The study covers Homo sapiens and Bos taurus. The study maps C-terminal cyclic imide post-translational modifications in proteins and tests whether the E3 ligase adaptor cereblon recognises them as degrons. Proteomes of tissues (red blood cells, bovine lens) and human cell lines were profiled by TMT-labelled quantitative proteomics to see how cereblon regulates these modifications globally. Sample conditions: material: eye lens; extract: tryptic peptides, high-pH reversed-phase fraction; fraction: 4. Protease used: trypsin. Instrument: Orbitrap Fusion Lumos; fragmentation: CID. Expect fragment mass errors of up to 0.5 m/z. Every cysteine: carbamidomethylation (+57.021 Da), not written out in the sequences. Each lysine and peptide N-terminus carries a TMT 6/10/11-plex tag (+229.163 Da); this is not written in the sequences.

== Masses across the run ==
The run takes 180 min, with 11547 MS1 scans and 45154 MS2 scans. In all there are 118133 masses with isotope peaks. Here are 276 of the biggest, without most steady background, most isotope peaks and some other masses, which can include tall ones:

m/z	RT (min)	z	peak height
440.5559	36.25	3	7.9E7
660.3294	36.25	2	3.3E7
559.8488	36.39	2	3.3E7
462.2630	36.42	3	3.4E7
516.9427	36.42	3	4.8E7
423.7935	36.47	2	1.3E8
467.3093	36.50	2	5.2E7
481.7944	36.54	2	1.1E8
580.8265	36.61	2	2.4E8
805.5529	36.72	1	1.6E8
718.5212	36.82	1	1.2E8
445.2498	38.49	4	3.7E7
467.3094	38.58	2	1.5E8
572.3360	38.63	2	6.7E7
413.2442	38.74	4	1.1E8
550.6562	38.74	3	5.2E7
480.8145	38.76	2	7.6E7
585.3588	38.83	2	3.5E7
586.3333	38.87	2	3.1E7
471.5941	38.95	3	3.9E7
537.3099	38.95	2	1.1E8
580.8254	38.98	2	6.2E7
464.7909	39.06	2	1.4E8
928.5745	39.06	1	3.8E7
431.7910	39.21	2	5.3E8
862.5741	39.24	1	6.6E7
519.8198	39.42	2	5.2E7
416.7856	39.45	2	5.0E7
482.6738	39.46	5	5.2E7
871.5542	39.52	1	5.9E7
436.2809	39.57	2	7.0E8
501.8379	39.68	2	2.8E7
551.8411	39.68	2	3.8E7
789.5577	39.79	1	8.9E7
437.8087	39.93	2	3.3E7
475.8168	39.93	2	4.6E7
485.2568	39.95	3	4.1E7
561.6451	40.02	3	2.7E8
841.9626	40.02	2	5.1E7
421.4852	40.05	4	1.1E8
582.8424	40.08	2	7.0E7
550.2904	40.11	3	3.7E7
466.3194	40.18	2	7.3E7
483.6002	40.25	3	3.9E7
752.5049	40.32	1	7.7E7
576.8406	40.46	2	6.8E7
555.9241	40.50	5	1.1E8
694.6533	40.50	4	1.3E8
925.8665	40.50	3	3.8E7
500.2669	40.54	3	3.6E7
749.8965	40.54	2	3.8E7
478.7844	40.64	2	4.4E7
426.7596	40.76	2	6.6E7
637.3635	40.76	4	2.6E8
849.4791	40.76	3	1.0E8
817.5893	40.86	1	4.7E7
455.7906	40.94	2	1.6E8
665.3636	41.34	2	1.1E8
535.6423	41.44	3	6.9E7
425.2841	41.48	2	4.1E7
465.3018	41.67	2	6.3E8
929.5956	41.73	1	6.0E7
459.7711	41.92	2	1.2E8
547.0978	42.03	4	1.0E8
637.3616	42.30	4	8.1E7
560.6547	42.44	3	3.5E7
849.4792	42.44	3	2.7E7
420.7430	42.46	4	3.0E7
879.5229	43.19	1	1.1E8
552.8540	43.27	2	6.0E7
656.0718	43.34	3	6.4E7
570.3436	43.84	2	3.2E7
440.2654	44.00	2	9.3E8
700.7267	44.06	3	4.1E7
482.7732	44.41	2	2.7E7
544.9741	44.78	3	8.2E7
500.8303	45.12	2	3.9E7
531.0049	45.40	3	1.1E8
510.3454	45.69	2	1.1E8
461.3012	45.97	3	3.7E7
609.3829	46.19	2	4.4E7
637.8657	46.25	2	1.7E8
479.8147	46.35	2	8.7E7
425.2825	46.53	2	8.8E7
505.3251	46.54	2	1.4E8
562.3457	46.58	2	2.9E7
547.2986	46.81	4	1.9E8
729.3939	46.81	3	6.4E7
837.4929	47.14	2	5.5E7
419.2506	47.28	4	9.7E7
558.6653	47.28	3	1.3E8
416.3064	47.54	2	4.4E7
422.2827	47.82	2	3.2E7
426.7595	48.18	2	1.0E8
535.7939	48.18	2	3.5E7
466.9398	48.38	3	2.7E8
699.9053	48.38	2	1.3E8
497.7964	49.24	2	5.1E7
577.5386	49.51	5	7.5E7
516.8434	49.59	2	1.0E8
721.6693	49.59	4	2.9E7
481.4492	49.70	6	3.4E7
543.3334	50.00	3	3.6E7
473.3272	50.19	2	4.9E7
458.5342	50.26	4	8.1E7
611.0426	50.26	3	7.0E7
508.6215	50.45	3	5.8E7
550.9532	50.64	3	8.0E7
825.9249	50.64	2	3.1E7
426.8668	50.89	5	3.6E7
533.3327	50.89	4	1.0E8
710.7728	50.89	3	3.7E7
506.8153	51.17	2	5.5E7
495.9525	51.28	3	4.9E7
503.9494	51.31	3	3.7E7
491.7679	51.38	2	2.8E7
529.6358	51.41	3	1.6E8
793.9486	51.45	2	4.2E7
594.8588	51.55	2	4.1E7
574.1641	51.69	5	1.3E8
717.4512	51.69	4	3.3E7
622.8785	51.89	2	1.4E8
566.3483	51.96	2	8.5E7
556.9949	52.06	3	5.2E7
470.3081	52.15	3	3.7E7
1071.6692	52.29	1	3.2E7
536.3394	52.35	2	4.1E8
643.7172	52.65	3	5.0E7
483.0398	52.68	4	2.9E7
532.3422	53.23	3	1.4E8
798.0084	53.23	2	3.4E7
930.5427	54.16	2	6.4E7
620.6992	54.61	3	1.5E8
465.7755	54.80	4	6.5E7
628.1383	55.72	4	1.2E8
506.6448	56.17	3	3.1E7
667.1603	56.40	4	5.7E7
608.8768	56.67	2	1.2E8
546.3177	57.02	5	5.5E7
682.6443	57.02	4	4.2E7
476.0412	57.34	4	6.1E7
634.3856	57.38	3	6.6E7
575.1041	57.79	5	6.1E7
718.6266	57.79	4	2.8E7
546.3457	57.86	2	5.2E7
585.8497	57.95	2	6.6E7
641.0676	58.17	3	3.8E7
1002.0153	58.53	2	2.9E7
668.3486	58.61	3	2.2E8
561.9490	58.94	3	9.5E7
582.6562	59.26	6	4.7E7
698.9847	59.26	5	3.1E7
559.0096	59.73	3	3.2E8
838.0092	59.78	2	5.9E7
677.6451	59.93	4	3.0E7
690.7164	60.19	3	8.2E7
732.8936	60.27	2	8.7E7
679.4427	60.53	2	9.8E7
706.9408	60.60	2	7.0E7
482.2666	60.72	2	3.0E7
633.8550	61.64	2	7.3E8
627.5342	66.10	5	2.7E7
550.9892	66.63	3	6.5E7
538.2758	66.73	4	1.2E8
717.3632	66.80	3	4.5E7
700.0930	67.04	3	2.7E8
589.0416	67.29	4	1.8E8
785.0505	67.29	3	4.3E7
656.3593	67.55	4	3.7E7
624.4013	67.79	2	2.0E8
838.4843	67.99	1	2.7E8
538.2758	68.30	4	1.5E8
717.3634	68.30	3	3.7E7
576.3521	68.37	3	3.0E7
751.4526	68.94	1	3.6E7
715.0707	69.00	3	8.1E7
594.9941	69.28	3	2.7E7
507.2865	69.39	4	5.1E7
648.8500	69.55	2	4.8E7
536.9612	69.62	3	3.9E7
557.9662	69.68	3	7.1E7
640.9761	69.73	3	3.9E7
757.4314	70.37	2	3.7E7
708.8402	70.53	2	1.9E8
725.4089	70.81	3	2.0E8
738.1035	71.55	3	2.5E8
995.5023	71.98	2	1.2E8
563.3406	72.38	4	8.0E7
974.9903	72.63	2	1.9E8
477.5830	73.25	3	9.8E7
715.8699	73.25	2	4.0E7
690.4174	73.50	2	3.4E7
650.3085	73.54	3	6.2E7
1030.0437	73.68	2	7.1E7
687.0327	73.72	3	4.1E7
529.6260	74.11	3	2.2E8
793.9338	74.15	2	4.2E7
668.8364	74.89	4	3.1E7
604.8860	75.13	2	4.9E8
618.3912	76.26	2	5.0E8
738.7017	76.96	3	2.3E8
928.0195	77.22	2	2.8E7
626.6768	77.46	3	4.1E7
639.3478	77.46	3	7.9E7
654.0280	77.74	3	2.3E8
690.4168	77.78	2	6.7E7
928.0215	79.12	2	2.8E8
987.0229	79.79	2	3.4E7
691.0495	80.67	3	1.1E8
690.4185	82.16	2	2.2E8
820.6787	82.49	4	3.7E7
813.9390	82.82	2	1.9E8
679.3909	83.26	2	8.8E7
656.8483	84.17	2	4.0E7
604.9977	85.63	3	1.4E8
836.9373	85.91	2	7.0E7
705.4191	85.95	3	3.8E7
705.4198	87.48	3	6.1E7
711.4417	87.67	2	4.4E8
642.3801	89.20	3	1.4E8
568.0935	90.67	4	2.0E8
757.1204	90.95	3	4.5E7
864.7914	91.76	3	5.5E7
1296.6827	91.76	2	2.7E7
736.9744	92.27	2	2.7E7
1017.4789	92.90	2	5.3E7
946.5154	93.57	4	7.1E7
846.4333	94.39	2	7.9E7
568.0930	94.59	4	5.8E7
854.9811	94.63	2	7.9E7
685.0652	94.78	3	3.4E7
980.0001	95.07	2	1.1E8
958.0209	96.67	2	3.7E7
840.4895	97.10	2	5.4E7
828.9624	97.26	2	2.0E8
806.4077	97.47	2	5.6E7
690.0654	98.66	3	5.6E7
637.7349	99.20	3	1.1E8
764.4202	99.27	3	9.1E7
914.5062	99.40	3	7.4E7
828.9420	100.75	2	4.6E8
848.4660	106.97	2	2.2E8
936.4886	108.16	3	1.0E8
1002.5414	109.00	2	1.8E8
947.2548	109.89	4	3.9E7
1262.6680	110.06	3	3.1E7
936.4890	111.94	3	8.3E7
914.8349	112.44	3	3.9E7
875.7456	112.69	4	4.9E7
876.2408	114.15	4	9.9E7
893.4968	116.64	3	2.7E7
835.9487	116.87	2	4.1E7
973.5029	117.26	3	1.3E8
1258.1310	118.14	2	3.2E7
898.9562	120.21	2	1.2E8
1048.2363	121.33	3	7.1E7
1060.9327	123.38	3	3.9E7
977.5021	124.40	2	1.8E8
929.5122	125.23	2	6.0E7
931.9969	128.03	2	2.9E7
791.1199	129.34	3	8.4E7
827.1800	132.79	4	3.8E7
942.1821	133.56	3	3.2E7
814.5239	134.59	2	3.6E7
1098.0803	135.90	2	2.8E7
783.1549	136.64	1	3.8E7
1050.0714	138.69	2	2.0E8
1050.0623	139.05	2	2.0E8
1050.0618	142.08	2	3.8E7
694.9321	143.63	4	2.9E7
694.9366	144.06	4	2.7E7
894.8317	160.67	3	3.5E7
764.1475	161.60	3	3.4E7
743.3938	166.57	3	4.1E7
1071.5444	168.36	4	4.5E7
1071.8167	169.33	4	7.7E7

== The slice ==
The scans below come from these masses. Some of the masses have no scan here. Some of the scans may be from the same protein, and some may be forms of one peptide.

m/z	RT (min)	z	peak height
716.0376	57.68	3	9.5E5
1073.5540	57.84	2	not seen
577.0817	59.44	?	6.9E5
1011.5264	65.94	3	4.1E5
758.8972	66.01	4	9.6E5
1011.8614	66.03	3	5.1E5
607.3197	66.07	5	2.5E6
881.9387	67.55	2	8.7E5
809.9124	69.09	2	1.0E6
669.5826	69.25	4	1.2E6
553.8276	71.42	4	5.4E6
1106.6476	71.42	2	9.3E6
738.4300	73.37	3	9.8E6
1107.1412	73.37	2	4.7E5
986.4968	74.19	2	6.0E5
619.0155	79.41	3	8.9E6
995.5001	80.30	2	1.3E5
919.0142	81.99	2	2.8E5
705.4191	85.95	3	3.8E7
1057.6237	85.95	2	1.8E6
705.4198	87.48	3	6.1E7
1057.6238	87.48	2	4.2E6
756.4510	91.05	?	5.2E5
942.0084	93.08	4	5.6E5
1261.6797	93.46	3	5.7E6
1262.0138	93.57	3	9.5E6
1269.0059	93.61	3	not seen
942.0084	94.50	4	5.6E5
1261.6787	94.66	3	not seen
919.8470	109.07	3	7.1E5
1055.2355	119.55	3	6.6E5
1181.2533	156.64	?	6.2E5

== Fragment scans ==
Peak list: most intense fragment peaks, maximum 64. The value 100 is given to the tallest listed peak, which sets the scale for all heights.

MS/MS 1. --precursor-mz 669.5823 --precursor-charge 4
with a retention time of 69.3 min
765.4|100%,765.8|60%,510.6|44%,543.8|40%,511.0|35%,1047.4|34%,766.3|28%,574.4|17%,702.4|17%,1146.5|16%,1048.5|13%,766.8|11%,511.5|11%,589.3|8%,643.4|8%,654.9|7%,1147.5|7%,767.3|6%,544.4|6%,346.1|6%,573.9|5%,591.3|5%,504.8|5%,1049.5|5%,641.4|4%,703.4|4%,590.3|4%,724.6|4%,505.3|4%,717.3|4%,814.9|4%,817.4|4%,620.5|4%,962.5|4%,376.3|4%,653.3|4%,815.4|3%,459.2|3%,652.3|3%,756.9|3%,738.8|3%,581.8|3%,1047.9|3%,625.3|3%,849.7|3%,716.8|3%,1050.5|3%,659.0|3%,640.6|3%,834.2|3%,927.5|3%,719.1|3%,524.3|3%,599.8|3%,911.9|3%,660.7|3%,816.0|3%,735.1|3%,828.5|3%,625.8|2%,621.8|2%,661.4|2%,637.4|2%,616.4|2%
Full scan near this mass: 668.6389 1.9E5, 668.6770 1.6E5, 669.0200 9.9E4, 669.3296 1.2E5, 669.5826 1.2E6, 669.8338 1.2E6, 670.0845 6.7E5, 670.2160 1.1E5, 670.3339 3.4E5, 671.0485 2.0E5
Top hit: MEVIDDDVPSFHAHGYQEK, 0.99
Annotation: y1 (376.3), y2 (505.3), y11^3 (510.6), y12^3 (543.8), b3 (589.3), b4 (702.4), b4+i (703.4), y10^2 (716.8), y11^2 (765.4), y12^2 (814.9), b5 (817.4), b14^2 (911.9), b7 (1047.4), b8 (1146.5), b8+i (1147.5)

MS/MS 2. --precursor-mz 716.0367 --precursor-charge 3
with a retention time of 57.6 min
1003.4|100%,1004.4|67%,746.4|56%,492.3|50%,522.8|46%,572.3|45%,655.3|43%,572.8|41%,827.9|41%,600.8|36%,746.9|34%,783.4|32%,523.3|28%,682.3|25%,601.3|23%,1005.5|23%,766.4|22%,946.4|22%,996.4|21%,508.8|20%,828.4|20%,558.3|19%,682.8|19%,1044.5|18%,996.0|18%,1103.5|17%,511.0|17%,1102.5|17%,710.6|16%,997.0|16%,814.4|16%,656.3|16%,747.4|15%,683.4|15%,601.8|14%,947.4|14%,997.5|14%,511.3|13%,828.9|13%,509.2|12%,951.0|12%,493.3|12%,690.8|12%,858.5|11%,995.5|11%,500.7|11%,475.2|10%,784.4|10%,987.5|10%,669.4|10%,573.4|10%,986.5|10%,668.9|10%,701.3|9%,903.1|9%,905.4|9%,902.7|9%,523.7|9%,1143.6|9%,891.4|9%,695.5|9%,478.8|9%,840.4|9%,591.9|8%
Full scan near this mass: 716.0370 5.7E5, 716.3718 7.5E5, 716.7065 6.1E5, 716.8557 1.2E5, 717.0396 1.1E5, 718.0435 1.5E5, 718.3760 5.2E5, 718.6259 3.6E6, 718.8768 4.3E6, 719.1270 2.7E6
Top hit: RVQSGTWVGYQYPGYR, 0.99
Annotation: y4-NH3 (475.2), y4 (492.3), y4+i (493.3), b7^2 (522.8), b8^2 (572.3), b9^2 (600.8), y5 (655.3), y5+i (656.3), b10^2 or b4-H2O (682.3), y11^2 (695.5), b11^2 (746.4), y6-NH3 (766.4), y6 (783.4), y6+i (784.4), b12^2 (827.9), b6 (858.5), y7 (946.4), y7+i (947.4), b15^2 (986.5), y8 (1003.4), y8+i (1004.4), b7 (1044.5), y9 (1102.5), b8 (1143.6)

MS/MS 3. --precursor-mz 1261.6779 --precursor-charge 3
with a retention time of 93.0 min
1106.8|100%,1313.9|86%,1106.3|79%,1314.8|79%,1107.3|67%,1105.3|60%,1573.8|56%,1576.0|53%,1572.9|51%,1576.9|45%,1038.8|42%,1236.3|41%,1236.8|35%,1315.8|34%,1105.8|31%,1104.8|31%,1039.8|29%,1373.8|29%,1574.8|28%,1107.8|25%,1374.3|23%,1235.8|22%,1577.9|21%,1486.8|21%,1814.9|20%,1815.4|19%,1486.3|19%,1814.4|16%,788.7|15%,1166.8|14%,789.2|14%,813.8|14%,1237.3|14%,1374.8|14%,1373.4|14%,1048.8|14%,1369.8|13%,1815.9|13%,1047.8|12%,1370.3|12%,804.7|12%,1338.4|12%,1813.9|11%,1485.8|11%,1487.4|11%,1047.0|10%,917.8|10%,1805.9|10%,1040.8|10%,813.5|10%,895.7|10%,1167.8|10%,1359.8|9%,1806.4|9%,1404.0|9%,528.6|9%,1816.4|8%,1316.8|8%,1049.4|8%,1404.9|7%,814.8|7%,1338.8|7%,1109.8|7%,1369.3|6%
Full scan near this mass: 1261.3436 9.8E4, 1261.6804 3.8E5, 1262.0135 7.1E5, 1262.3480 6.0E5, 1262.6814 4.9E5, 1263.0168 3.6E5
Top hit: GLQYLLEKGDYKDSGDFGAPQPQVQSVR, 0.99
Annotation: b3 (528.6), b10^2 (788.7), b5 (804.7), y7 (813.5), b6 (917.8), y9 (1038.8), y9+i (1039.8), b12^2 (1048.8), y18^2 (1104.8), b13^2 (1106.3), y10 (1109.8), y11 (1166.8), y11+i (1167.8), b16^2 (1235.8), y12 (1313.9), y12+i (1314.8), y21^2 (1369.3), b19^2 (1373.4), b8 (1404.0), b8+i (1404.9), y14 (1485.8), y15 (1572.9), y15+i (1573.8), b10 (1576.0), b10+i (1576.9)

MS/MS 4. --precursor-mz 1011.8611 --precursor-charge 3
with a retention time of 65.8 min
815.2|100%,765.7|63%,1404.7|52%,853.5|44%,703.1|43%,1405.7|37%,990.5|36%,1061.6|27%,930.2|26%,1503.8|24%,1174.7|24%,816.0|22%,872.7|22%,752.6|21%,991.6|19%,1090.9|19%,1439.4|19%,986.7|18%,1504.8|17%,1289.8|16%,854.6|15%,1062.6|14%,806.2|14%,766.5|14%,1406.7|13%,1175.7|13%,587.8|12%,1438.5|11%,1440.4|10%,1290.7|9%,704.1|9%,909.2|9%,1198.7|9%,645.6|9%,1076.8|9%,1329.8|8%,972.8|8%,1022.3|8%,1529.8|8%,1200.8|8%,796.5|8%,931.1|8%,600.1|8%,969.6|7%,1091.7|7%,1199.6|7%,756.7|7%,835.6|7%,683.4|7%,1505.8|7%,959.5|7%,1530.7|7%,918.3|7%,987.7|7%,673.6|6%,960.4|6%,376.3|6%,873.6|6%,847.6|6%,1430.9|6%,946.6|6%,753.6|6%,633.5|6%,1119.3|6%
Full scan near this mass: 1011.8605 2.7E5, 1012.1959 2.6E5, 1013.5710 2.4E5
Top hit: KMEVIDDDVPSFHAHGYQEK with an M+1 precursor, 0.99
Annotation: y1 (376.3), b6^2 (587.8), y8^2 (600.1), y3 (633.5), b7^2 (645.6), y9^2 (673.6), b8^2 (703.1), b9^2 (752.6), y11^2 (765.7), y4 (796.5), y12^2 (815.2), b3 (847.6), y5 (853.5), y5+i (854.6), y13^2 (872.7), b12-H2O^2 (909.2), y14^2 (930.2), b4 (946.6), b13^2 (986.7), y6 (990.5), y6+i (991.6), b14^2 (1022.3), y7 (1061.6), y7+i (1062.6), b15^2 (1090.9), b16^2 (1119.3), b6 (1174.7), b6+i (1175.7), y8 (1198.7), y8+i (1199.6), b17^2 (1200.8), b7 (1289.8), b7+i (1290.7), b8 (1404.7), b8+i (1405.7), b9 (1503.8), b9+i (1504.8), y11 (1529.8), y11+i (1530.7)

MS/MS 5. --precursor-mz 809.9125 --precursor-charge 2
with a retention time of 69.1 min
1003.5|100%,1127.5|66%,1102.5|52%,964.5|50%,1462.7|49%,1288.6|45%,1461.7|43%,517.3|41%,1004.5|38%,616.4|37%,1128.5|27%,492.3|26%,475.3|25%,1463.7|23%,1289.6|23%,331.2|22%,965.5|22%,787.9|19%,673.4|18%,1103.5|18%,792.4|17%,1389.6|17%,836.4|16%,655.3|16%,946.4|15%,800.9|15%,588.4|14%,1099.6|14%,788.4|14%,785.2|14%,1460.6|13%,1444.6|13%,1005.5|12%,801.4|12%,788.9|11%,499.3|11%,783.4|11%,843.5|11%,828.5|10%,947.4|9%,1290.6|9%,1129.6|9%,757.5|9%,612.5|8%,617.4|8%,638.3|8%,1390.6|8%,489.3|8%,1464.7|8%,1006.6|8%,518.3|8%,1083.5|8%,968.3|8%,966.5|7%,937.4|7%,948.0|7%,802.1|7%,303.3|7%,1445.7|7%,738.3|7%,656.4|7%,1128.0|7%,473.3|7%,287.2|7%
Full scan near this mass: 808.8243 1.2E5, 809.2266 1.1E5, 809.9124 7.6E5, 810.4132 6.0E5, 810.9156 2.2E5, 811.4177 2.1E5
Against scan 2, the neutral mass is about 527.28 Da lighter. Recurring here: that scan's y4, y6, y7, y8 and y9. Moved by the same mass: that scan's b6 to 331.2 (b1 here), b7 to 517.3 (b2 here), b8 to 616.4 (b3 here).
Top hit: TWVGYQYPGYR, 0.99
Annotation: a1 (303.3), b1 (331.2), y4-NH3 (475.3), a2 (489.3), y4 (492.3), b2-H2O (499.3), b2 (517.3), b2+i (518.3), a3 (588.4), b3 (616.4), b3+i (617.4), y5-NH3 (638.3), y5 or b4-H2O (655.3), b4 (673.4), y6 (783.4), p-H2O^2 (800.9), b5 (836.4), y7 (946.4), y7+i (947.4), b6 (964.5), b6+i (965.5), y8 (1003.5), y8+i (1004.5), a7 (1099.6), y9 (1102.5), y9+i (1103.5), b7 (1127.5), y10 (1288.6), y10+i (1289.6), b10 (1444.6), b10+i (1445.7)

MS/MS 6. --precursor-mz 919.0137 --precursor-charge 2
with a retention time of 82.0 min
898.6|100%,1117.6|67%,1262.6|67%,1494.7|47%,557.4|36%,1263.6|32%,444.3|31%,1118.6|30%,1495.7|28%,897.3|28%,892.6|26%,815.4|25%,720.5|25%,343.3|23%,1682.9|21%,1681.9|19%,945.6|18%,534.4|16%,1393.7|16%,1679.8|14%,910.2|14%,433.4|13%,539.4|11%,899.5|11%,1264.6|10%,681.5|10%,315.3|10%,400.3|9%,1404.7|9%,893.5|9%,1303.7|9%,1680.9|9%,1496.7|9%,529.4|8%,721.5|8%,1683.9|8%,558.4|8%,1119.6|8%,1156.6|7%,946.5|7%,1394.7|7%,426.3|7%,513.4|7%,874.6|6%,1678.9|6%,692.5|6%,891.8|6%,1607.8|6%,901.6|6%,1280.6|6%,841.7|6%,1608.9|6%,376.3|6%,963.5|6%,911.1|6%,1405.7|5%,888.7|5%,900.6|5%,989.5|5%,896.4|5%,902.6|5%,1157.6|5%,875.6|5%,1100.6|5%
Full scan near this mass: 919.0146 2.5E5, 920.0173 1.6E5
Top hit: ITLYE(-18.01)NPNFTGK, 0.90
Annotation: a1 (315.3), b1 (343.3), y1 (376.3), b2-H2O (426.3), y2 (433.4), b2 (444.3), a3 (529.4), y3 (534.4), b3-H2O (539.4), b3 (557.4), b3+i (558.4), y4 (681.5), a4 (692.5), b4 (720.5), b4+i (721.5), y6-H2O (874.6), y6 (892.6), y6+i (893.5), p-H2O^2 (910.2), b6 (945.6), b6+i (946.5), y7-NH3 (989.5), y8-NH3 (1100.6), y8 (1117.6), y8+i (1118.6), b8 (1156.6), b8+i (1157.6), y9-H2O (1262.6), y9-H2O+i (1263.6), y9 (1280.6), b9 (1303.7), y10 (1393.7), y10+i (1394.7), b10 (1404.7), b10+i (1405.7), y11 (1494.7), y11+i (1495.7)

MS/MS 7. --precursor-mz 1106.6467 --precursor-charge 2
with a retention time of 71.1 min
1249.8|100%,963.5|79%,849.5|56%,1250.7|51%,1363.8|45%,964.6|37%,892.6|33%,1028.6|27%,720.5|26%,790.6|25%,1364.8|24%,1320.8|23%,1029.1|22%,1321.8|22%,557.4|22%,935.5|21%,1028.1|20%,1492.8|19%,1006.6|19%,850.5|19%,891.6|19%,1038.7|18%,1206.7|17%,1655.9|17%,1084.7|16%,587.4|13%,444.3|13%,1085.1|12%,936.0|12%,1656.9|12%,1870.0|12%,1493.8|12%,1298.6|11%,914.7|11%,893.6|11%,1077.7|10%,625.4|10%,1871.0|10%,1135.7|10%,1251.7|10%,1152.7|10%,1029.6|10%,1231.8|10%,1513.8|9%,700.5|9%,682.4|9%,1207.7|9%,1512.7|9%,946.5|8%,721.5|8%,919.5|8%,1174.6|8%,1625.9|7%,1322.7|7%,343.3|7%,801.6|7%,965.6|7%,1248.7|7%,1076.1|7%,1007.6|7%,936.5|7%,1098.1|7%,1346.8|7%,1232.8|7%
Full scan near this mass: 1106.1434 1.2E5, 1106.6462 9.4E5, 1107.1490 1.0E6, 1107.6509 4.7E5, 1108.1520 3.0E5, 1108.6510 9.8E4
Against scan 6, this peptide measures about 375.27 Da heavier. The peaks in common include that scan's b1, b2, b3 and b4. Moved by the same mass: that scan's y8 to 1492.8 (y9 here), y9 to 1655.9 (y10 here), y11 to 1870.0 (y12 here).
Top hit: ITLYENPNFTGKK, 0.99
Annotation: b1 (343.3), b2 (444.3), b3 (557.4), y7^2 (625.4), y8^2 (682.4), b4 (720.5), b4+i (721.5), y3 (790.6), b5 (849.5), b5+i (850.5), y4 (891.6), y12^2 (936.0), b6-NH3 (946.5), b6 (963.5), b6+i (964.6), y5 (1038.7), y6-NH3 (1135.7), y6 (1152.7), b8 (1174.6), y7-H2O (1231.8), y7 (1249.8), y7+i (1250.7), y8-NH3 (1346.8), y8 (1363.8), y8+i (1364.8), y9 (1492.8), y9+i (1493.8), y10 (1655.9), y10+i (1656.9), y12 (1870.0), y12+i (1871.0)

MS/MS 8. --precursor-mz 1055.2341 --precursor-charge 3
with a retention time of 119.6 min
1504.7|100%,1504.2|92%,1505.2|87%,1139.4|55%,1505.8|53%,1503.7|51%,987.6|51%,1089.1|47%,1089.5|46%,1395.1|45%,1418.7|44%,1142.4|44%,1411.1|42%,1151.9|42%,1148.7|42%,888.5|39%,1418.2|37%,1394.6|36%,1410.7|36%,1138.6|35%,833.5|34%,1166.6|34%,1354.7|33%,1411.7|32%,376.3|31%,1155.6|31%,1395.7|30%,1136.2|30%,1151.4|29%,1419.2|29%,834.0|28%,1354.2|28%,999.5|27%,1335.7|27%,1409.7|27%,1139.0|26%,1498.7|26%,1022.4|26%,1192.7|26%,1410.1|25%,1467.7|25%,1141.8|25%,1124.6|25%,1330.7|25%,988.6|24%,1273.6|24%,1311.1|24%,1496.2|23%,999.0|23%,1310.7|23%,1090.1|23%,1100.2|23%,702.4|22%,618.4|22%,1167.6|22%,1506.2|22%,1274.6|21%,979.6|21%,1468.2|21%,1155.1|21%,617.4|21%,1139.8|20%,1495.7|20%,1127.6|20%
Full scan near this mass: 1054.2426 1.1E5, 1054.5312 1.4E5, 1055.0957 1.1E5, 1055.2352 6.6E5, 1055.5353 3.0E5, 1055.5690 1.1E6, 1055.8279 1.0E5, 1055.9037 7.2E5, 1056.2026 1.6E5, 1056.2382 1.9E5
Top hit: VQSGTWVGYQYPGYRGLQYLLEK, 0.99
Annotation: y1 (376.3), y3 (618.4), b5 (702.4), y12^2 (833.5), b6 (888.5), b7 (987.6), b7+i (988.6), y6 (1022.4), y16^2 (1089.1), y17^2 (1138.6), y8 (1192.7), y20^2 (1311.1), b21^2 or y9-H2O (1330.7), b10 (1335.7), y21^2 (1354.7), b22^2 (1395.1), y22^2 (1418.7), b11 (1498.7)

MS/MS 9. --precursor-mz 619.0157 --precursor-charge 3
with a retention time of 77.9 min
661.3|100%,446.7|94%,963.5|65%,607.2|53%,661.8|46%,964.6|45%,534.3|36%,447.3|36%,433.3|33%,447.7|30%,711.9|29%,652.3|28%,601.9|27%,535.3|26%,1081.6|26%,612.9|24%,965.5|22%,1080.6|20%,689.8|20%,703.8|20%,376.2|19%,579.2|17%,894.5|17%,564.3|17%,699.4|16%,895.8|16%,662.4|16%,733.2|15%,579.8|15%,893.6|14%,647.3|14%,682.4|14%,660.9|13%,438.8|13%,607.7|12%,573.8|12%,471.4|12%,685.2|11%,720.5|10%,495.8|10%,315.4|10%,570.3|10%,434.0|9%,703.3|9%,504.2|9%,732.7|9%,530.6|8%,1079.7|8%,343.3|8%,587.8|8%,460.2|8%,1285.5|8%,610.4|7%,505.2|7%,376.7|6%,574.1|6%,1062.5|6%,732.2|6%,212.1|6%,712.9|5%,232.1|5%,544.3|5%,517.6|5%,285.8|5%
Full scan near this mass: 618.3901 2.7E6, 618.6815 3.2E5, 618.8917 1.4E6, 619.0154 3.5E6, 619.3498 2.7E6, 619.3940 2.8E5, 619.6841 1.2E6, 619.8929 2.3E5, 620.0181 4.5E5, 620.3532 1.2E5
Relative to scan 6, this peptide measures about 18.01 Da heavier. The peaks in common include that scan's b1, b4, y1, y2 and y3. Shifted by that mass: that scan's b6 to 963.5.
Top hit: ITLYENPNFTGK, 0.99
Annotation: a1 (315.4), b1 (343.3), y1 (376.2), y2 (433.3), y6^2 (446.7), y7^2 (504.2), b7^2 (530.6), y3 (534.3), b8^2 (587.8), b9-H2O^2 (652.3), b9^2 (661.3), b10^2 (711.9), b4 (720.5), b6 (963.5), b6+i (964.6)

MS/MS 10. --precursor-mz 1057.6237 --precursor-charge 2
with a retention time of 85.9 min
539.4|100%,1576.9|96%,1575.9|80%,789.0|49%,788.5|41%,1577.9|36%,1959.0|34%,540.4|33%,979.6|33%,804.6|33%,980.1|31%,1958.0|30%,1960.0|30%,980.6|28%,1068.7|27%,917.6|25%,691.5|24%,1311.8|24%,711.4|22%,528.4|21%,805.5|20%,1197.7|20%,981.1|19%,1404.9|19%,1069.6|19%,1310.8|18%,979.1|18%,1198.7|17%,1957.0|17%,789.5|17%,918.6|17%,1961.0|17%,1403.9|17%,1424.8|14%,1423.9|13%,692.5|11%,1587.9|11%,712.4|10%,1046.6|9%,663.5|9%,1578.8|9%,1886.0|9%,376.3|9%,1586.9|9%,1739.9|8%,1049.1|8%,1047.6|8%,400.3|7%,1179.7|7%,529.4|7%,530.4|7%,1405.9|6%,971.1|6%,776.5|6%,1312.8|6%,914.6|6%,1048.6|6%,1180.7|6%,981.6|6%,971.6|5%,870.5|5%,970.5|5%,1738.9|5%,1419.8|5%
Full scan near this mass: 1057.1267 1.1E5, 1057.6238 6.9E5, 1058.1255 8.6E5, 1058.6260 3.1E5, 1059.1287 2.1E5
Against scan 3, this peptide measures about 1668.78 Da lighter. Recurring here: that scan's b3, b5, b6, b8, b10 and b10^2.
Top hit: GLQYLLEKGDYK, 0.99
Annotation: y1 (376.3), b2 (400.3), b3 (528.4), b3+i (529.4), y2 (539.4), y2+i (540.4), a4 (663.5), b4 (691.5), b4+i (692.5), y4 (711.4), y4+i (712.4), a5 (776.5), b10^2 (788.5), b5 (804.6), b5+i (805.5), y11^2 (914.6), b6 (917.6), b6+i (918.6), b7 (1046.6), b7+i (1047.6), y5 (1068.7), y5+i (1069.6), y6-H2O (1179.7), y6 (1197.7), y6+i (1198.7), y7 (1310.8), b8 (1403.9), y8 (1423.9), y8+i (1424.8), b10 (1575.9), b10+i (1576.9), y9 (1586.9), b11 (1738.9)

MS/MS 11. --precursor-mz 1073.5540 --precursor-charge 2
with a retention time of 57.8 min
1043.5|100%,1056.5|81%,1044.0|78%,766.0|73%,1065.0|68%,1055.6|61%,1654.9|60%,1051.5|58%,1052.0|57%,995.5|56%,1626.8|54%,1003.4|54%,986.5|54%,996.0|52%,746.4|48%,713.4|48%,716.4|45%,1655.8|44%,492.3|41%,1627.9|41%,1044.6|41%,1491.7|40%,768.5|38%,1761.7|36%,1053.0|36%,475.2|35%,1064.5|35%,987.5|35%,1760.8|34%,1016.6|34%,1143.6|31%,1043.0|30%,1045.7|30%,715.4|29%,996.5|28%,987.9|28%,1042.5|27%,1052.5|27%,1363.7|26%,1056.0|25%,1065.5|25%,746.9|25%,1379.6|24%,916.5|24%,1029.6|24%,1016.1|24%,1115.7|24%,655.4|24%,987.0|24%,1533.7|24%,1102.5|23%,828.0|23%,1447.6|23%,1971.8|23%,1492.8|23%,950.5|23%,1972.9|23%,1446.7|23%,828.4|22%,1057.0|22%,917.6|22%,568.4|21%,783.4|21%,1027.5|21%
Same neutral mass as scan 2, at another charge and at about the same time. Recurring here: that scan's b8, b11^2, b12^2, y4, y5, y6, y8 and y9.
Top hit: RVQSGTWVGYQYPGYR, 0.99
Annotation: y4-NH3 (475.2), y4 (492.3), y5 (655.4), b11^2 (746.4), y6 (783.4), b12^2 (828.0), b15^2 or y8-NH3 (986.5), y8 (1003.4), a7 (1016.6), b7-NH3 (1027.5), p-H2O^2 (1064.5), y9 (1102.5), a8 (1115.7), b8 (1143.6), b10 (1363.7), y12 (1446.7), y12+i (1447.6), b11 (1491.7), b11+i (1492.8), y13 (1533.7), b12 (1654.9), b12+i (1655.8), y15 (1760.8), y15+i (1761.7)

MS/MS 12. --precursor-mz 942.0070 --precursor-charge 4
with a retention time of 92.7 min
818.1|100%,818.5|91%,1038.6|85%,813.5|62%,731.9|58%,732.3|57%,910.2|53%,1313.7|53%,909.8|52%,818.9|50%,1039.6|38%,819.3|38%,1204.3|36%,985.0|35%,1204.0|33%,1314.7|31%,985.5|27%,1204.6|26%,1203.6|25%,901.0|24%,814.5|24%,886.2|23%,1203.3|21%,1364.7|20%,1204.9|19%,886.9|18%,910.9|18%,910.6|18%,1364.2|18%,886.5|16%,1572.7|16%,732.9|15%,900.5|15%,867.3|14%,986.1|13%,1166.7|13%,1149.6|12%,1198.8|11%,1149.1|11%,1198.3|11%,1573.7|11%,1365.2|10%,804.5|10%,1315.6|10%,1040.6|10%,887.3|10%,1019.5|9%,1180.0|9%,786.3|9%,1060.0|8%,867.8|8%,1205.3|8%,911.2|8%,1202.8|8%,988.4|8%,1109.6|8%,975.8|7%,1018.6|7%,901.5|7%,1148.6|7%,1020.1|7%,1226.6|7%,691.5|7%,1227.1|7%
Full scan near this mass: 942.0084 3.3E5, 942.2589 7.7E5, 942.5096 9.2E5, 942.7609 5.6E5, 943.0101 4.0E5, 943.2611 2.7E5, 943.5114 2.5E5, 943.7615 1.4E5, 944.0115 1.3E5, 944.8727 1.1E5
Top hit: GLQYLLE(-18.01)KGDYKDSGDFGAPQPQVQSVR, 0.15; GLQYLLEKGD(-18.01)YKDSGDFGAPQPQVQSVR, 0.15
Positional isomers that this scan does not fully resolve.
Annotation (best match): b4 (691.5), b5 (804.5), y7 (813.5), y7+i (814.5), b16^3 (818.1), b17^3 (867.3), b6-NH3 (900.5), b19^3 (910.2), b21^3 (985.0), y9 (1038.6), y9+i (1039.6), y10 (1109.6), y11-H2O (1148.6), y11-NH3 (1149.6), y11 (1166.7), b16^2 (1226.6), y12 (1313.7), y12+i (1314.7), b19^2 (1364.7), y15 (1572.7), y15+i (1573.7)

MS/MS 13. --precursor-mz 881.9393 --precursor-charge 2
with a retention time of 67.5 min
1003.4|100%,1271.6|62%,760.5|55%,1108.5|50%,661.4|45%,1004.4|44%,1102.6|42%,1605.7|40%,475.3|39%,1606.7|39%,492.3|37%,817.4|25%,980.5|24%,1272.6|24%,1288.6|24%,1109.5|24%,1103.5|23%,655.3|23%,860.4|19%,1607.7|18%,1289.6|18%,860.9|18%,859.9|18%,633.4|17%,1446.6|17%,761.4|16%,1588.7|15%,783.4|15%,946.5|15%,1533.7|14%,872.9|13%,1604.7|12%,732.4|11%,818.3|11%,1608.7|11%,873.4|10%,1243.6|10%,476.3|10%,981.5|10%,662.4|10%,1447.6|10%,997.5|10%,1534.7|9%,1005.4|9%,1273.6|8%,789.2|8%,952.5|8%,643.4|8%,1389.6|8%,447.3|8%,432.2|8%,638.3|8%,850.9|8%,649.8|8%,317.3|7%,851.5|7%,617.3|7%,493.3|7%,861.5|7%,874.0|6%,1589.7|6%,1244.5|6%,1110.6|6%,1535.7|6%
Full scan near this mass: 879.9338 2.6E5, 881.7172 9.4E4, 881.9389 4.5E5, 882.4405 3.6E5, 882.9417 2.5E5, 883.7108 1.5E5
Compared with scan 5, the neutral mass is about 144.05 Da heavier. Recurring here: scan 5's y4, y6, y7, y8, y9 and y10. Shifted by that mass: that scan's b1 to 475.3 (b3 here), b2 to 661.4 (b4 here), b3 to 760.5 (b5 here), b4 to 817.4 (b6 here), b5 to 980.5 (b7 here).
Top hit: SGTWVGYQYPGYR, 0.99
Annotation: b1 (317.3), a3 (447.3), b3 (475.3), b3+i (476.3), y4 (492.3), y4+i (493.3), a4 (633.4), y5-NH3 (638.3), b4-H2O (643.4), y5 (655.3), b4 (661.4), b4+i (662.4), a5 (732.4), b5 (760.5), b5+i (761.4), y6 (783.4), b6 (817.4), b6+i (818.3), p-H2O^2 (872.9), y7 (946.5), a7 (952.5), b7 (980.5), b7+i (981.5), y8 (1003.4), y8+i (1004.4), y9 (1102.6), y9+i (1103.5), b8 (1108.5), b8+i (1109.5), b9 (1271.6), b9+i (1272.6), y10 (1288.6), y10+i (1289.6), y11 (1389.6), y12 (1446.6), y12+i (1447.6), b12 (1588.7), b12+i (1589.7)

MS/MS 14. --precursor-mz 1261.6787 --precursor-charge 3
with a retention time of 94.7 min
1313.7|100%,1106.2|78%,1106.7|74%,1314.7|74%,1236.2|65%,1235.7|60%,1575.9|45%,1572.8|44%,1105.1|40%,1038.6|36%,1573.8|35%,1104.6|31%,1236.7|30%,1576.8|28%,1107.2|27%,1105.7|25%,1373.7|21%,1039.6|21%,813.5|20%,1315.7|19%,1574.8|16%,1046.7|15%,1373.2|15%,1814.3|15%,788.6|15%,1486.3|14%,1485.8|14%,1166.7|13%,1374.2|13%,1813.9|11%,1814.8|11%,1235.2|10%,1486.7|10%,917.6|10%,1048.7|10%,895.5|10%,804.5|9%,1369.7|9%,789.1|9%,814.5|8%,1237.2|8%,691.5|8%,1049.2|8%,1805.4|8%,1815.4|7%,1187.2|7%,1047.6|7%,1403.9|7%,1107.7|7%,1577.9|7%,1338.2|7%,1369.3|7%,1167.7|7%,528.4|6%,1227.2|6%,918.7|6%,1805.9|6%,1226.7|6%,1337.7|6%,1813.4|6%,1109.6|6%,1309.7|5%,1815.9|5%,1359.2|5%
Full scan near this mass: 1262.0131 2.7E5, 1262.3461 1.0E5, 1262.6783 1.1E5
Same precursor as scan 3, but 2 min later. Shared peaks include that scan's y9, y10, y11, y12, y14, y15, y18^2 and y21^2.
Top hit: GLQYLLEKGDYKDSGDFGAPQPQVQSVR, 0.99
Annotation: b3 (528.4), b4 (691.5), b10^2 (788.6), b5 (804.5), y7 (813.5), y7+i (814.5), b6 (917.6), b6+i (918.7), y9 (1038.6), y9+i (1039.6), b7 (1046.7), b7+i (1047.6), b12^2 (1048.7), y18^2 (1104.6), b13^2 (1106.2), y10 (1109.6), y11 (1166.7), y11+i (1167.7), b16-H2O^2 (1226.7), b16^2 (1235.7), b17^2 (1309.7), y12 (1313.7), y12+i (1314.7), b18^2 (1337.7), y21^2 (1369.7), b19^2 (1373.7), b8 (1403.9), y14 (1485.8), b21^2 (1486.3), y15 (1572.8), y15+i (1573.8), b10 (1575.9), b10+i (1576.8)

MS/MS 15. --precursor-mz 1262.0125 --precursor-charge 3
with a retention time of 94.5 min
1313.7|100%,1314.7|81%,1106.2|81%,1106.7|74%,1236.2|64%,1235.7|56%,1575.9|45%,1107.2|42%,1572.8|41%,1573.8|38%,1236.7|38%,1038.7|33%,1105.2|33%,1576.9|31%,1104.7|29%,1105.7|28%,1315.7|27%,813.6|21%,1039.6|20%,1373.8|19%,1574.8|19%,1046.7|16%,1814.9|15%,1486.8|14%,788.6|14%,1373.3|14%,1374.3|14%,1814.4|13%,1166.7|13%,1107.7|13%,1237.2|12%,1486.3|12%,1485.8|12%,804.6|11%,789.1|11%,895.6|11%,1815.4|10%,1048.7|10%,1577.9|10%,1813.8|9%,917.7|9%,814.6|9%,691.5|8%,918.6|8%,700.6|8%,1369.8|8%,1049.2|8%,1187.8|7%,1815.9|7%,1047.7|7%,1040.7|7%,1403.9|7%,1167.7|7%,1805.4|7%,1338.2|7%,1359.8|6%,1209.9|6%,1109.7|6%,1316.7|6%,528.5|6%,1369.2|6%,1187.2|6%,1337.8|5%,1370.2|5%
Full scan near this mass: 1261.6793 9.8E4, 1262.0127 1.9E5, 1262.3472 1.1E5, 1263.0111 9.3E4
Top hit: GLQYLLEKGDYKDSGDFGAPQPQVQSVR with an M+1 precursor, 0.75
Annotation: b3 (528.5), b4 (691.5), b10^2 (788.6), b5 (804.6), y7 (813.6), y7+i (814.6), b6 (917.7), y9 (1038.7), y9+i (1039.6), b7 (1046.7), b7+i (1047.7), b12^2 (1048.7), y18^2 (1104.7), b13^2 (1106.2), y10 (1109.7), y11 (1166.7), y11+i (1167.7), b16^2 (1235.7), y12 (1313.7), y12+i (1314.7), b18^2 (1337.8), y21^2 (1369.2), b19^2 (1373.3), b8 (1403.9), y14 (1485.8), b21^2 (1486.3), y15 (1572.8), y15+i (1573.8), b10 (1575.9), b10+i (1576.9), b27^2 (1805.4)

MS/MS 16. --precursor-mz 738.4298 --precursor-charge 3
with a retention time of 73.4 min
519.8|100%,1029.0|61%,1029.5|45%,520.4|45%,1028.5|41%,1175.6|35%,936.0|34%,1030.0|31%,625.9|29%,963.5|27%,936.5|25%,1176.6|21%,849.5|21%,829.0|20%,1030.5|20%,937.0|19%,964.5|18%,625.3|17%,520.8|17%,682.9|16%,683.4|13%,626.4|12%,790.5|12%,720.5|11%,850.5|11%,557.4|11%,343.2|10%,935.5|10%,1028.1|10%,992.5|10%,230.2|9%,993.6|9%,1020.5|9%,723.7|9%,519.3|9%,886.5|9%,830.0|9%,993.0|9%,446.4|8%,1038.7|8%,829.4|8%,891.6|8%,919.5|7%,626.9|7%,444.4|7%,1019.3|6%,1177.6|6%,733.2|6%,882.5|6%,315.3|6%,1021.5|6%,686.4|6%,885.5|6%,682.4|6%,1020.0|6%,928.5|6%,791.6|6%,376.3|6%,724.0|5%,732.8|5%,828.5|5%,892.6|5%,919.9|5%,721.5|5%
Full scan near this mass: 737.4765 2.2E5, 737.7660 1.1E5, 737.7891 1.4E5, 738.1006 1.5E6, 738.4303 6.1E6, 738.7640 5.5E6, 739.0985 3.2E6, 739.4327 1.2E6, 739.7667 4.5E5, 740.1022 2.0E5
Against scan 7, the neutral mass is about 0.99 Da heavier. Recurring here: scan 7's b4, b5, b6, y3, y4, y5, y7^2 and y12^2.
Top hit: ITLYENPN(+0.98)FTGKK, 0.90; ITLYEN(+0.98)PNFTGKK, 0.05
Positional isomers that this scan does not fully resolve.
Annotation (best match): a1 (315.3), b1 (343.2), y1 (376.3), b2 (444.4), y4^2 (446.4), y5^2 (519.8), b3 (557.4), y7^2 (625.9), y8^2 (682.9), b4 (720.5), b4+i (721.5), y3 (790.5), y3+i (791.6), y10^2 (829.0), b5 (849.5), b5+i (850.5), y11^2 (885.5), y4 (891.6), y4+i (892.6), b12^2 (919.5), y12^2 (936.0), b6 (963.5), b6+i (964.5), y5-H2O (1020.5), y5-H2O+i (1021.5), y5 (1038.7), b8 (1175.6), b8+i (1176.6)

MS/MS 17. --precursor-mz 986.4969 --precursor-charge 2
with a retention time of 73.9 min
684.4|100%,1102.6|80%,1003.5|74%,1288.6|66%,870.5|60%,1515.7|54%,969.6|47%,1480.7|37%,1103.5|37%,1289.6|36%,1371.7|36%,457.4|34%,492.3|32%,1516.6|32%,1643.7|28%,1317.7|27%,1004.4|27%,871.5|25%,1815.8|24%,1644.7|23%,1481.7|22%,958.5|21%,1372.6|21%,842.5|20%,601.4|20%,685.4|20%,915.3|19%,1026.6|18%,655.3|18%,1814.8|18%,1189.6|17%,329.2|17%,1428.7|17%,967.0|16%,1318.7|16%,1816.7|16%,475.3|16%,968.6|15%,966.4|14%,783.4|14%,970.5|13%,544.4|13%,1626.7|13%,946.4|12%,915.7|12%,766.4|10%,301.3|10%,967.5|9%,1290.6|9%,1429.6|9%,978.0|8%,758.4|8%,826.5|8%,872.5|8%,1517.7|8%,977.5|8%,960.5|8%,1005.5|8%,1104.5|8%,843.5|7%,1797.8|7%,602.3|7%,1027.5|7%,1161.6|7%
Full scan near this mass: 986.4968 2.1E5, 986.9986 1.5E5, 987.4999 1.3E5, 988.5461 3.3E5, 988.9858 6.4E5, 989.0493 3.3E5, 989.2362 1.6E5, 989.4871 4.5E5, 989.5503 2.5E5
Against scan 2, the neutral mass is about 174.11 Da lighter. Recurring here: that scan's y4, y5, y6, y7, y8 and y9. Moved by the same mass: scan 2's b6 to 684.4 (b5 here), b7 to 870.5 (b6 here), b8 to 969.6 (b7 here).
Top hit: VQSGT(-18.01)WVGYQYPGYR, 0.90
Annotation: a1 (301.3), b1 (329.2), b2 (457.4), y4-NH3 (475.3), y4 (492.3), b3 (544.4), b4 (601.4), b4+i (602.3), y5 (655.3), b5 (684.4), b5+i (685.4), y13^2 (758.4), y6-NH3 (766.4), y6 (783.4), a6 (842.5), b6 (870.5), b6+i (871.5), y7 (946.4), b7 (969.6), b7+i (970.5), p-H2O^2 (977.5), y8 (1003.5), y8+i (1004.4), b8 (1026.6), b8+i (1027.5), y9 (1102.6), y9+i (1103.5), a9 (1161.6), b9 (1189.6), y10 (1288.6), y10+i (1289.6), b10 (1317.7), b10+i (1318.7), y11 (1371.7), y11+i (1372.6), y12 (1428.7), y12+i (1429.6), b11 (1480.7), b11+i (1481.7), y13 (1515.7), y13+i (1516.6), y14-NH3 (1626.7), y14 (1643.7), y14+i (1644.7), b14 (1797.8)

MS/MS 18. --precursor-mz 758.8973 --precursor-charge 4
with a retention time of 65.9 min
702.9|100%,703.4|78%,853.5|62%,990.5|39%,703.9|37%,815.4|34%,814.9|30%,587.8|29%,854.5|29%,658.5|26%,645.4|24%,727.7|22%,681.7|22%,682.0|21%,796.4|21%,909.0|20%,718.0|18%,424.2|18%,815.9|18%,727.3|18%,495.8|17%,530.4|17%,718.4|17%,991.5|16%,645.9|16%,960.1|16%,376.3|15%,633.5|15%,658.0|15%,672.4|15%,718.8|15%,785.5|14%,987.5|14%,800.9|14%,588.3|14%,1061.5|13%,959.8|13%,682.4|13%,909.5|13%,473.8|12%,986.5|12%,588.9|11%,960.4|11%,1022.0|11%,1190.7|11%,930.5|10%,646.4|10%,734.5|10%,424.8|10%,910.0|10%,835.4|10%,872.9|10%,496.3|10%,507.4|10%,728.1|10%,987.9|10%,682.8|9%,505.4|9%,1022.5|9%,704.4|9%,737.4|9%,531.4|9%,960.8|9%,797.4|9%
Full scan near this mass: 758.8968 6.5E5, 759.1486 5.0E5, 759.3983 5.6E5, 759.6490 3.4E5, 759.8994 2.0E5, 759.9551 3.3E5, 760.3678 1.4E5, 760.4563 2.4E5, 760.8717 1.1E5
Top hit: KMEVIDDDVPSFHAHGYQEK, 0.99
Annotation: y1 (376.3), b3^2 (424.2), b4^2 (473.8), y2 (505.4), b5^2 (530.4), b6^2 (587.8), y3 (633.5), b7^2 (645.4), b8^2 (702.9), b2 (718.4), y4 (796.4), y4+i (797.4), b10^2 or b17^3 (800.9), y12^2 (815.4), y5-H2O or b11-H2O^2 (835.4), y5 (853.5), y5+i (854.5), b13^2 (986.5), y15^2 (987.5), y6 (990.5), y6+i (991.5), b14^2 (1022.0), y7 (1061.5)

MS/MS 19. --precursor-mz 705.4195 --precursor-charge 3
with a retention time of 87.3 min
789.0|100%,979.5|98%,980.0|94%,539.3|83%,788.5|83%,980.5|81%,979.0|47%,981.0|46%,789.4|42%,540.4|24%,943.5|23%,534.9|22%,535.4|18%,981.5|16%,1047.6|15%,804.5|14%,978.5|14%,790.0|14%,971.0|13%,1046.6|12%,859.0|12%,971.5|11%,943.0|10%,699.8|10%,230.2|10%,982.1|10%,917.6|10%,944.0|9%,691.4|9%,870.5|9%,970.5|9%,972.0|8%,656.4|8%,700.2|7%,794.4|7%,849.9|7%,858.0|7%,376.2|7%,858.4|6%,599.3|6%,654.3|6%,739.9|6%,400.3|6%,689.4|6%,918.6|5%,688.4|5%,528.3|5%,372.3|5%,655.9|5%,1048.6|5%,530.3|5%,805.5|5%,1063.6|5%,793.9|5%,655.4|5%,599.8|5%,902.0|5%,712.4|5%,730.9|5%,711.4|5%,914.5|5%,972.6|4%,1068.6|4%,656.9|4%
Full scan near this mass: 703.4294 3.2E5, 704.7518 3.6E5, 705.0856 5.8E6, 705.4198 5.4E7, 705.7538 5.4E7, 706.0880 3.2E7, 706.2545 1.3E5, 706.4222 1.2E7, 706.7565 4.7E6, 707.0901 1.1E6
The same neutral mass as scan 10, in a different charge state. Shared peaks include that scan's b6, b7, b10^2, y1, y2, y4, y5 and y11^2.
Top hit: GLQYLLEKGDYK, 0.99
Annotation: a2 (372.3), y1 (376.2), b2 (400.3), b3 (528.3), y5^2 (534.9), y2 (539.3), y2+i (540.4), y6^2 (599.3), y3 (654.3), y7^2 (655.9), b4 (691.4), p-H2O^3 (699.8), y4 (711.4), y8^2 (712.4), b9^2 (730.9), b10^2 (788.5), b5 (804.5), b5+i (805.5), y10^2 (858.0), y11^2 (914.5), b6 (917.6), b6+i (918.6), b7 (1046.6), y5 (1068.6)

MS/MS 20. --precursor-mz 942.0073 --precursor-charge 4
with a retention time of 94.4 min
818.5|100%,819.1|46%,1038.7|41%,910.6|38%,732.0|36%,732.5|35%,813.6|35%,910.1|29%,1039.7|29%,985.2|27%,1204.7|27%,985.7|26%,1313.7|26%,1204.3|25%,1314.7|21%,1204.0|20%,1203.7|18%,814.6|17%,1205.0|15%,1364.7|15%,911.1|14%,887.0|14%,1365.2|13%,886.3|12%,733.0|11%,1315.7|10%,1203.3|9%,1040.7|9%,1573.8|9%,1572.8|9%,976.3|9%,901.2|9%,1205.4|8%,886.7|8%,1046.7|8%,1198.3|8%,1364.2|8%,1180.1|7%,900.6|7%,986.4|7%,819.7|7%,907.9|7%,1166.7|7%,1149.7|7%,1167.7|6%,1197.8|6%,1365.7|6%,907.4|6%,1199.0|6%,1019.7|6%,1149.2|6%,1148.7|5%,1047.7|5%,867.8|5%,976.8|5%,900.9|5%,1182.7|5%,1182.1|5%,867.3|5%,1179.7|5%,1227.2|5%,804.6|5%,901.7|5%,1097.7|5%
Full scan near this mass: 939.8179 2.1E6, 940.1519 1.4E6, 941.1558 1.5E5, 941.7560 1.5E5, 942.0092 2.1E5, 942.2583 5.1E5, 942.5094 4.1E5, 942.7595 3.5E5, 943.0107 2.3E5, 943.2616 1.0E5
Top hit: GLQYLLEKGD(-18.01)YKDSGDFGAPQPQVQSVR, 0.25; GLQYLLE(-18.01)KGDYKDSGDFGAPQPQVQSVR, 0.05; GLQYLLEKGDYKD(-18.01)SGDFGAPQPQVQSVR, 0.05
Positional isomers that this scan does not fully resolve.
Annotation (best match): b5 (804.6), y7 (813.6), y7+i (814.6), b16^3 (818.5), b18^3 (886.3), b6-NH3 (900.6), b19^3 (910.1), b21^3 (985.2), y9 (1038.7), y9+i (1039.7), b7 (1046.7), b7+i (1047.7), y11-H2O (1148.7), y11-NH3 (1149.7), y11 (1166.7), y11+i (1167.7), y12 (1313.7), y12+i (1314.7), b19^2 (1364.7), y15 (1572.8), y15+i (1573.8)

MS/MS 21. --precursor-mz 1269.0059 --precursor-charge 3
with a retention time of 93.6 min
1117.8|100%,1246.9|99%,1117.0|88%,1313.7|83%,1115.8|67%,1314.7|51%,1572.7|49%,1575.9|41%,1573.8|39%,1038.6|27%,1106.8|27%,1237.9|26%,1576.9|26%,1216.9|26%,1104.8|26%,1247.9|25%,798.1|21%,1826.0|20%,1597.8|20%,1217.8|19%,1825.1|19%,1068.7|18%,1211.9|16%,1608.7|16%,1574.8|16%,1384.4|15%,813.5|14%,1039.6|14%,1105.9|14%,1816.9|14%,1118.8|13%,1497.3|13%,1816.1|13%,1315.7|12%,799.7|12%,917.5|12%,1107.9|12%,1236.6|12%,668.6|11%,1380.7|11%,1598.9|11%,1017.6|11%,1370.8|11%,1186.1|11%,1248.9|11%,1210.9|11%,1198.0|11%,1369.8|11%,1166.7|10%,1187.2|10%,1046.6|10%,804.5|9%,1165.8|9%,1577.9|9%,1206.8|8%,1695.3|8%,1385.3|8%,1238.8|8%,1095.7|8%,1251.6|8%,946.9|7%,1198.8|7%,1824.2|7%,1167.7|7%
Top hit: GLQYLLEKGDYKDSGDFGAPQPQVQSVR and a sodium ion in place of a proton (+21.982 Da), position not fixed by the fragments, 0.40
Annotation: b10^2 (799.7), b5 (804.5), y7 (813.5), b6 (917.5), y9 (1038.6), y9+i (1039.6), b7 (1046.6), y18-H2O^2 (1095.7), y18^2 (1104.8), b13^2 (1117.0), y11 (1166.7), y11+i (1167.7), b16-H2O^2 (1237.9), b16^2 (1246.9), y12 (1313.7), y12+i (1314.7), y21^2 (1380.7), b19^2 (1384.4), b21^2 (1497.3), y15 (1572.7), y15+i (1573.8), b10 (1597.8), b10+i (1598.9), b27^2 (1816.1)

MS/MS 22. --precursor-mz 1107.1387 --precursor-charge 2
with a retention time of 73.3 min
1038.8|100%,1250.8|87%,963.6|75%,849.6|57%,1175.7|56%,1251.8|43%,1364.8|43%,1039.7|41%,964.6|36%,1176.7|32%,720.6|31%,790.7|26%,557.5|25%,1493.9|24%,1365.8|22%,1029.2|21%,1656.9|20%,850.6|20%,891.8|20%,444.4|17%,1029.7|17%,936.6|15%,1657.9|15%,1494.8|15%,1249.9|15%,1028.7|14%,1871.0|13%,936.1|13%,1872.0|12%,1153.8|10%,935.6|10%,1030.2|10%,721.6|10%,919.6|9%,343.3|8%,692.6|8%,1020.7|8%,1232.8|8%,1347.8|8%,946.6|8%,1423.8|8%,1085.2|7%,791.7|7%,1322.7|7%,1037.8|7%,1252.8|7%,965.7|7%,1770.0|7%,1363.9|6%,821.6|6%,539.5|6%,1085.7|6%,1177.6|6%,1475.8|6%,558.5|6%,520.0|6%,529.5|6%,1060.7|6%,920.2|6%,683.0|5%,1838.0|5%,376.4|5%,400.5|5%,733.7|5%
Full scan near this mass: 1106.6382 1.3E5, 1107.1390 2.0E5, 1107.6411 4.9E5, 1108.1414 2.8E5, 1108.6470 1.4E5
Same neutral mass as scan 16, at another charge and at about the same time. Shared peaks include scan 16's b8, b12^2, y1, y3, y4, y5, y8^2 and y12^2.
Top hit: ITLYENPN(+0.98)FTGKK, 0.99
Annotation: b1 (343.3), y1 (376.4), b2 (444.4), a3 (529.5), b3-H2O (539.5), b3 (557.5), b3+i (558.5), y8^2 (683.0), a4 (692.6), b4 (720.6), b4+i (721.6), y2 (733.7), y3 (790.7), y3+i (791.7), a5 (821.6), b5 (849.6), b5+i (850.6), y4 (891.8), b12^2 (919.6), a6 (935.6), y12^2 (936.1), b6-NH3 (946.6), b6 (963.6), b6+i (964.6), y5-H2O (1020.7), y5 (1038.8), y5+i (1039.7), b7 (1060.7), y6 (1153.8), b8 (1175.7), b8+i (1176.7), y7-H2O (1232.8), y7 (1250.8), y7+i (1251.8), b9 (1322.7), y8-NH3 (1347.8), y8 (1364.8), y8+i (1365.8), b10 (1423.8), y9-H2O (1475.8), y9 (1493.9), y9+i (1494.8), y10 (1656.9), y10+i (1657.9), y11 (1770.0), b12 (1838.0), y12 (1871.0), y12+i (1872.0)

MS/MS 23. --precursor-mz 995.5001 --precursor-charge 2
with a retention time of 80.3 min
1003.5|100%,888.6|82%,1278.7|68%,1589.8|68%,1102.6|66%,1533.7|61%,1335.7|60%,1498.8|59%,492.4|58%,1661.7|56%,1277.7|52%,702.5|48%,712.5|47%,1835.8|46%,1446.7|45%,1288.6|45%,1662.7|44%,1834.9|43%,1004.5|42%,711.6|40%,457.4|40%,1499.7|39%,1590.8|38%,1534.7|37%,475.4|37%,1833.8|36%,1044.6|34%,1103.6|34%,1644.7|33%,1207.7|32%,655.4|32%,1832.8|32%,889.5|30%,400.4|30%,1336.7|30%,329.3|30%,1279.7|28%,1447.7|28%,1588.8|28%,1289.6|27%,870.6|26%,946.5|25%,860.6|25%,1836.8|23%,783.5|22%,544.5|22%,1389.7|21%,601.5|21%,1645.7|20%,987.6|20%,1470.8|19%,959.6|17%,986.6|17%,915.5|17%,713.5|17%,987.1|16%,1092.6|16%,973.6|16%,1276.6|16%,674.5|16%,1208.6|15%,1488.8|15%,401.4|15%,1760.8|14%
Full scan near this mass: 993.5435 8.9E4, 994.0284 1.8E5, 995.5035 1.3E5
Relative to scan 17, this peptide measures about 18.01 Da heavier. Shared peaks include that scan's b4, y4, y5, y6, y7, y8, y9 and y10. Shifted by that mass: that scan's b5 to 702.5, b6 to 888.6, b7 to 987.6, b8 to 1044.6, b9 to 1207.7.
Top hit: VQSGTWVGYQYPGYR, 0.99
Annotation: b1 (329.3), b2 (457.4), y4 (492.4), b3 (544.5), b4 (601.5), y5 (655.4), a5 (674.5), b5 (702.5), y6 (783.5), a6 (860.6), b6-H2O (870.6), b6 (888.6), b6+i (889.5), y7 (946.5), a7 (959.6), p-H2O^2 (986.6), b7 (987.6), y8 (1003.5), y8+i (1004.5), b8 (1044.6), y9 (1102.6), y9+i (1103.6), b9 (1207.7), b9+i (1208.6), y10 (1288.6), y10+i (1289.6), b10 (1335.7), b10+i (1336.7), y11 (1389.7), y12 (1446.7), y12+i (1447.7), a11 (1470.8), b11 (1498.8), b11+i (1499.7), y13 (1533.7), y13+i (1534.7), y14 (1661.7), y14+i (1662.7)

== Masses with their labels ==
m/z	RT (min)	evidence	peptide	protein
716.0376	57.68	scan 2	RVQSGTWVGYQYPGYR	CRYBB2
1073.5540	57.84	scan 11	RVQSGTWVGYQYPGYR	CRYBB2
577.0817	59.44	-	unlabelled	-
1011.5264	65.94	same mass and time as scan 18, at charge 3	KMEVIDDDVPSFHAHGYQEK	CRYBB2
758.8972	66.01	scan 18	KMEVIDDDVPSFHAHGYQEK	CRYBB2
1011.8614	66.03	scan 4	KMEVIDDDVPSFHAHGYQEK with an M+1 precursor	CRYBB2
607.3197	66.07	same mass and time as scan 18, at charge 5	KMEVIDDDVPSFHAHGYQEK	CRYBB2
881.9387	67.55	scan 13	SGTWVGYQYPGYR	CRYBB2 (or a close relative)
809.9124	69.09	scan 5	TWVGYQYPGYR	CRYBB2 (or a close relative)
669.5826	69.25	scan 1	MEVIDDDVPSFHAHGYQEK	CRYBB2
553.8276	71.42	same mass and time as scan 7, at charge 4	ITLYENPNFTGKK	CRYBB2
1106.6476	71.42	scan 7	ITLYENPNFTGKK	CRYBB2
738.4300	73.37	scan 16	ITLYENPN(+0.98)FTGKK (site uncertain)	CRYBB2
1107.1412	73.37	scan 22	ITLYENPN(+0.98)FTGKK	CRYBB2
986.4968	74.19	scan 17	VQSGT(-18.01)WVGYQYPGYR	CRYBB2
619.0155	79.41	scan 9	ITLYENPNFTGK	CRYBB2
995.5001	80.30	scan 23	VQSGTWVGYQYPGYR	CRYBB2
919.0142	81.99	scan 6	ITLYE(-18.01)NPNFTGK	CRYBB2
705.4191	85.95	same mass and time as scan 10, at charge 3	GLQYLLEKGDYK	CRYBB2
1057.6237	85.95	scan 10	GLQYLLEKGDYK	CRYBB2
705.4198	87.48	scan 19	GLQYLLEKGDYK	CRYBB2
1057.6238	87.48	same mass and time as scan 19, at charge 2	GLQYLLEKGDYK	CRYBB2
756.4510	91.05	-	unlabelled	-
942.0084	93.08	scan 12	GLQYLLE(-18.01)KGDYKDSGDFGAPQPQVQSVR (only a guess)	CRYBB2, if the peptide is right
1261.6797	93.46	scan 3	GLQYLLEKGDYKDSGDFGAPQPQVQSVR	CRYBB2
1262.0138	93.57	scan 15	GLQYLLEKGDYKDSGDFGAPQPQVQSVR with an M+1 precursor (uncertain)	CRYBB2, if the peptide is right
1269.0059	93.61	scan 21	GLQYLLEKGDYKDSGDFGAPQPQVQSVR + a sodium ion in place of a proton (+21.982 Da) (site open) (only a guess)	CRYBB2, if the peptide is right
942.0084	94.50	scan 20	GLQYLLEKGD(-18.01)YKDSGDFGAPQPQVQSVR (only a guess)	CRYBB2, if the peptide is right
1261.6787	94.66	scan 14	GLQYLLEKGDYKDSGDFGAPQPQVQSVR	CRYBB2
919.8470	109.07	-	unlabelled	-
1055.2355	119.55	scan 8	VQSGTWVGYQYPGYRGLQYLLEK	CRYBB2
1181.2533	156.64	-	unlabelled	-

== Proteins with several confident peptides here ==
- Scans 1, 2, 3, 4, 5, 6, 7, 8, 9, 10, 11, 13, 14, 16, 17, 18, 19, 22 and 23: 11 peptides of Beta-crystallin B2 (CRYBB2, P02522). These scans cover residues 109-140 and 145-188 of its 205 residues. 2 of the peptides could also come from a close relative. Scans 12, 15, 20 and 21 may belong here too.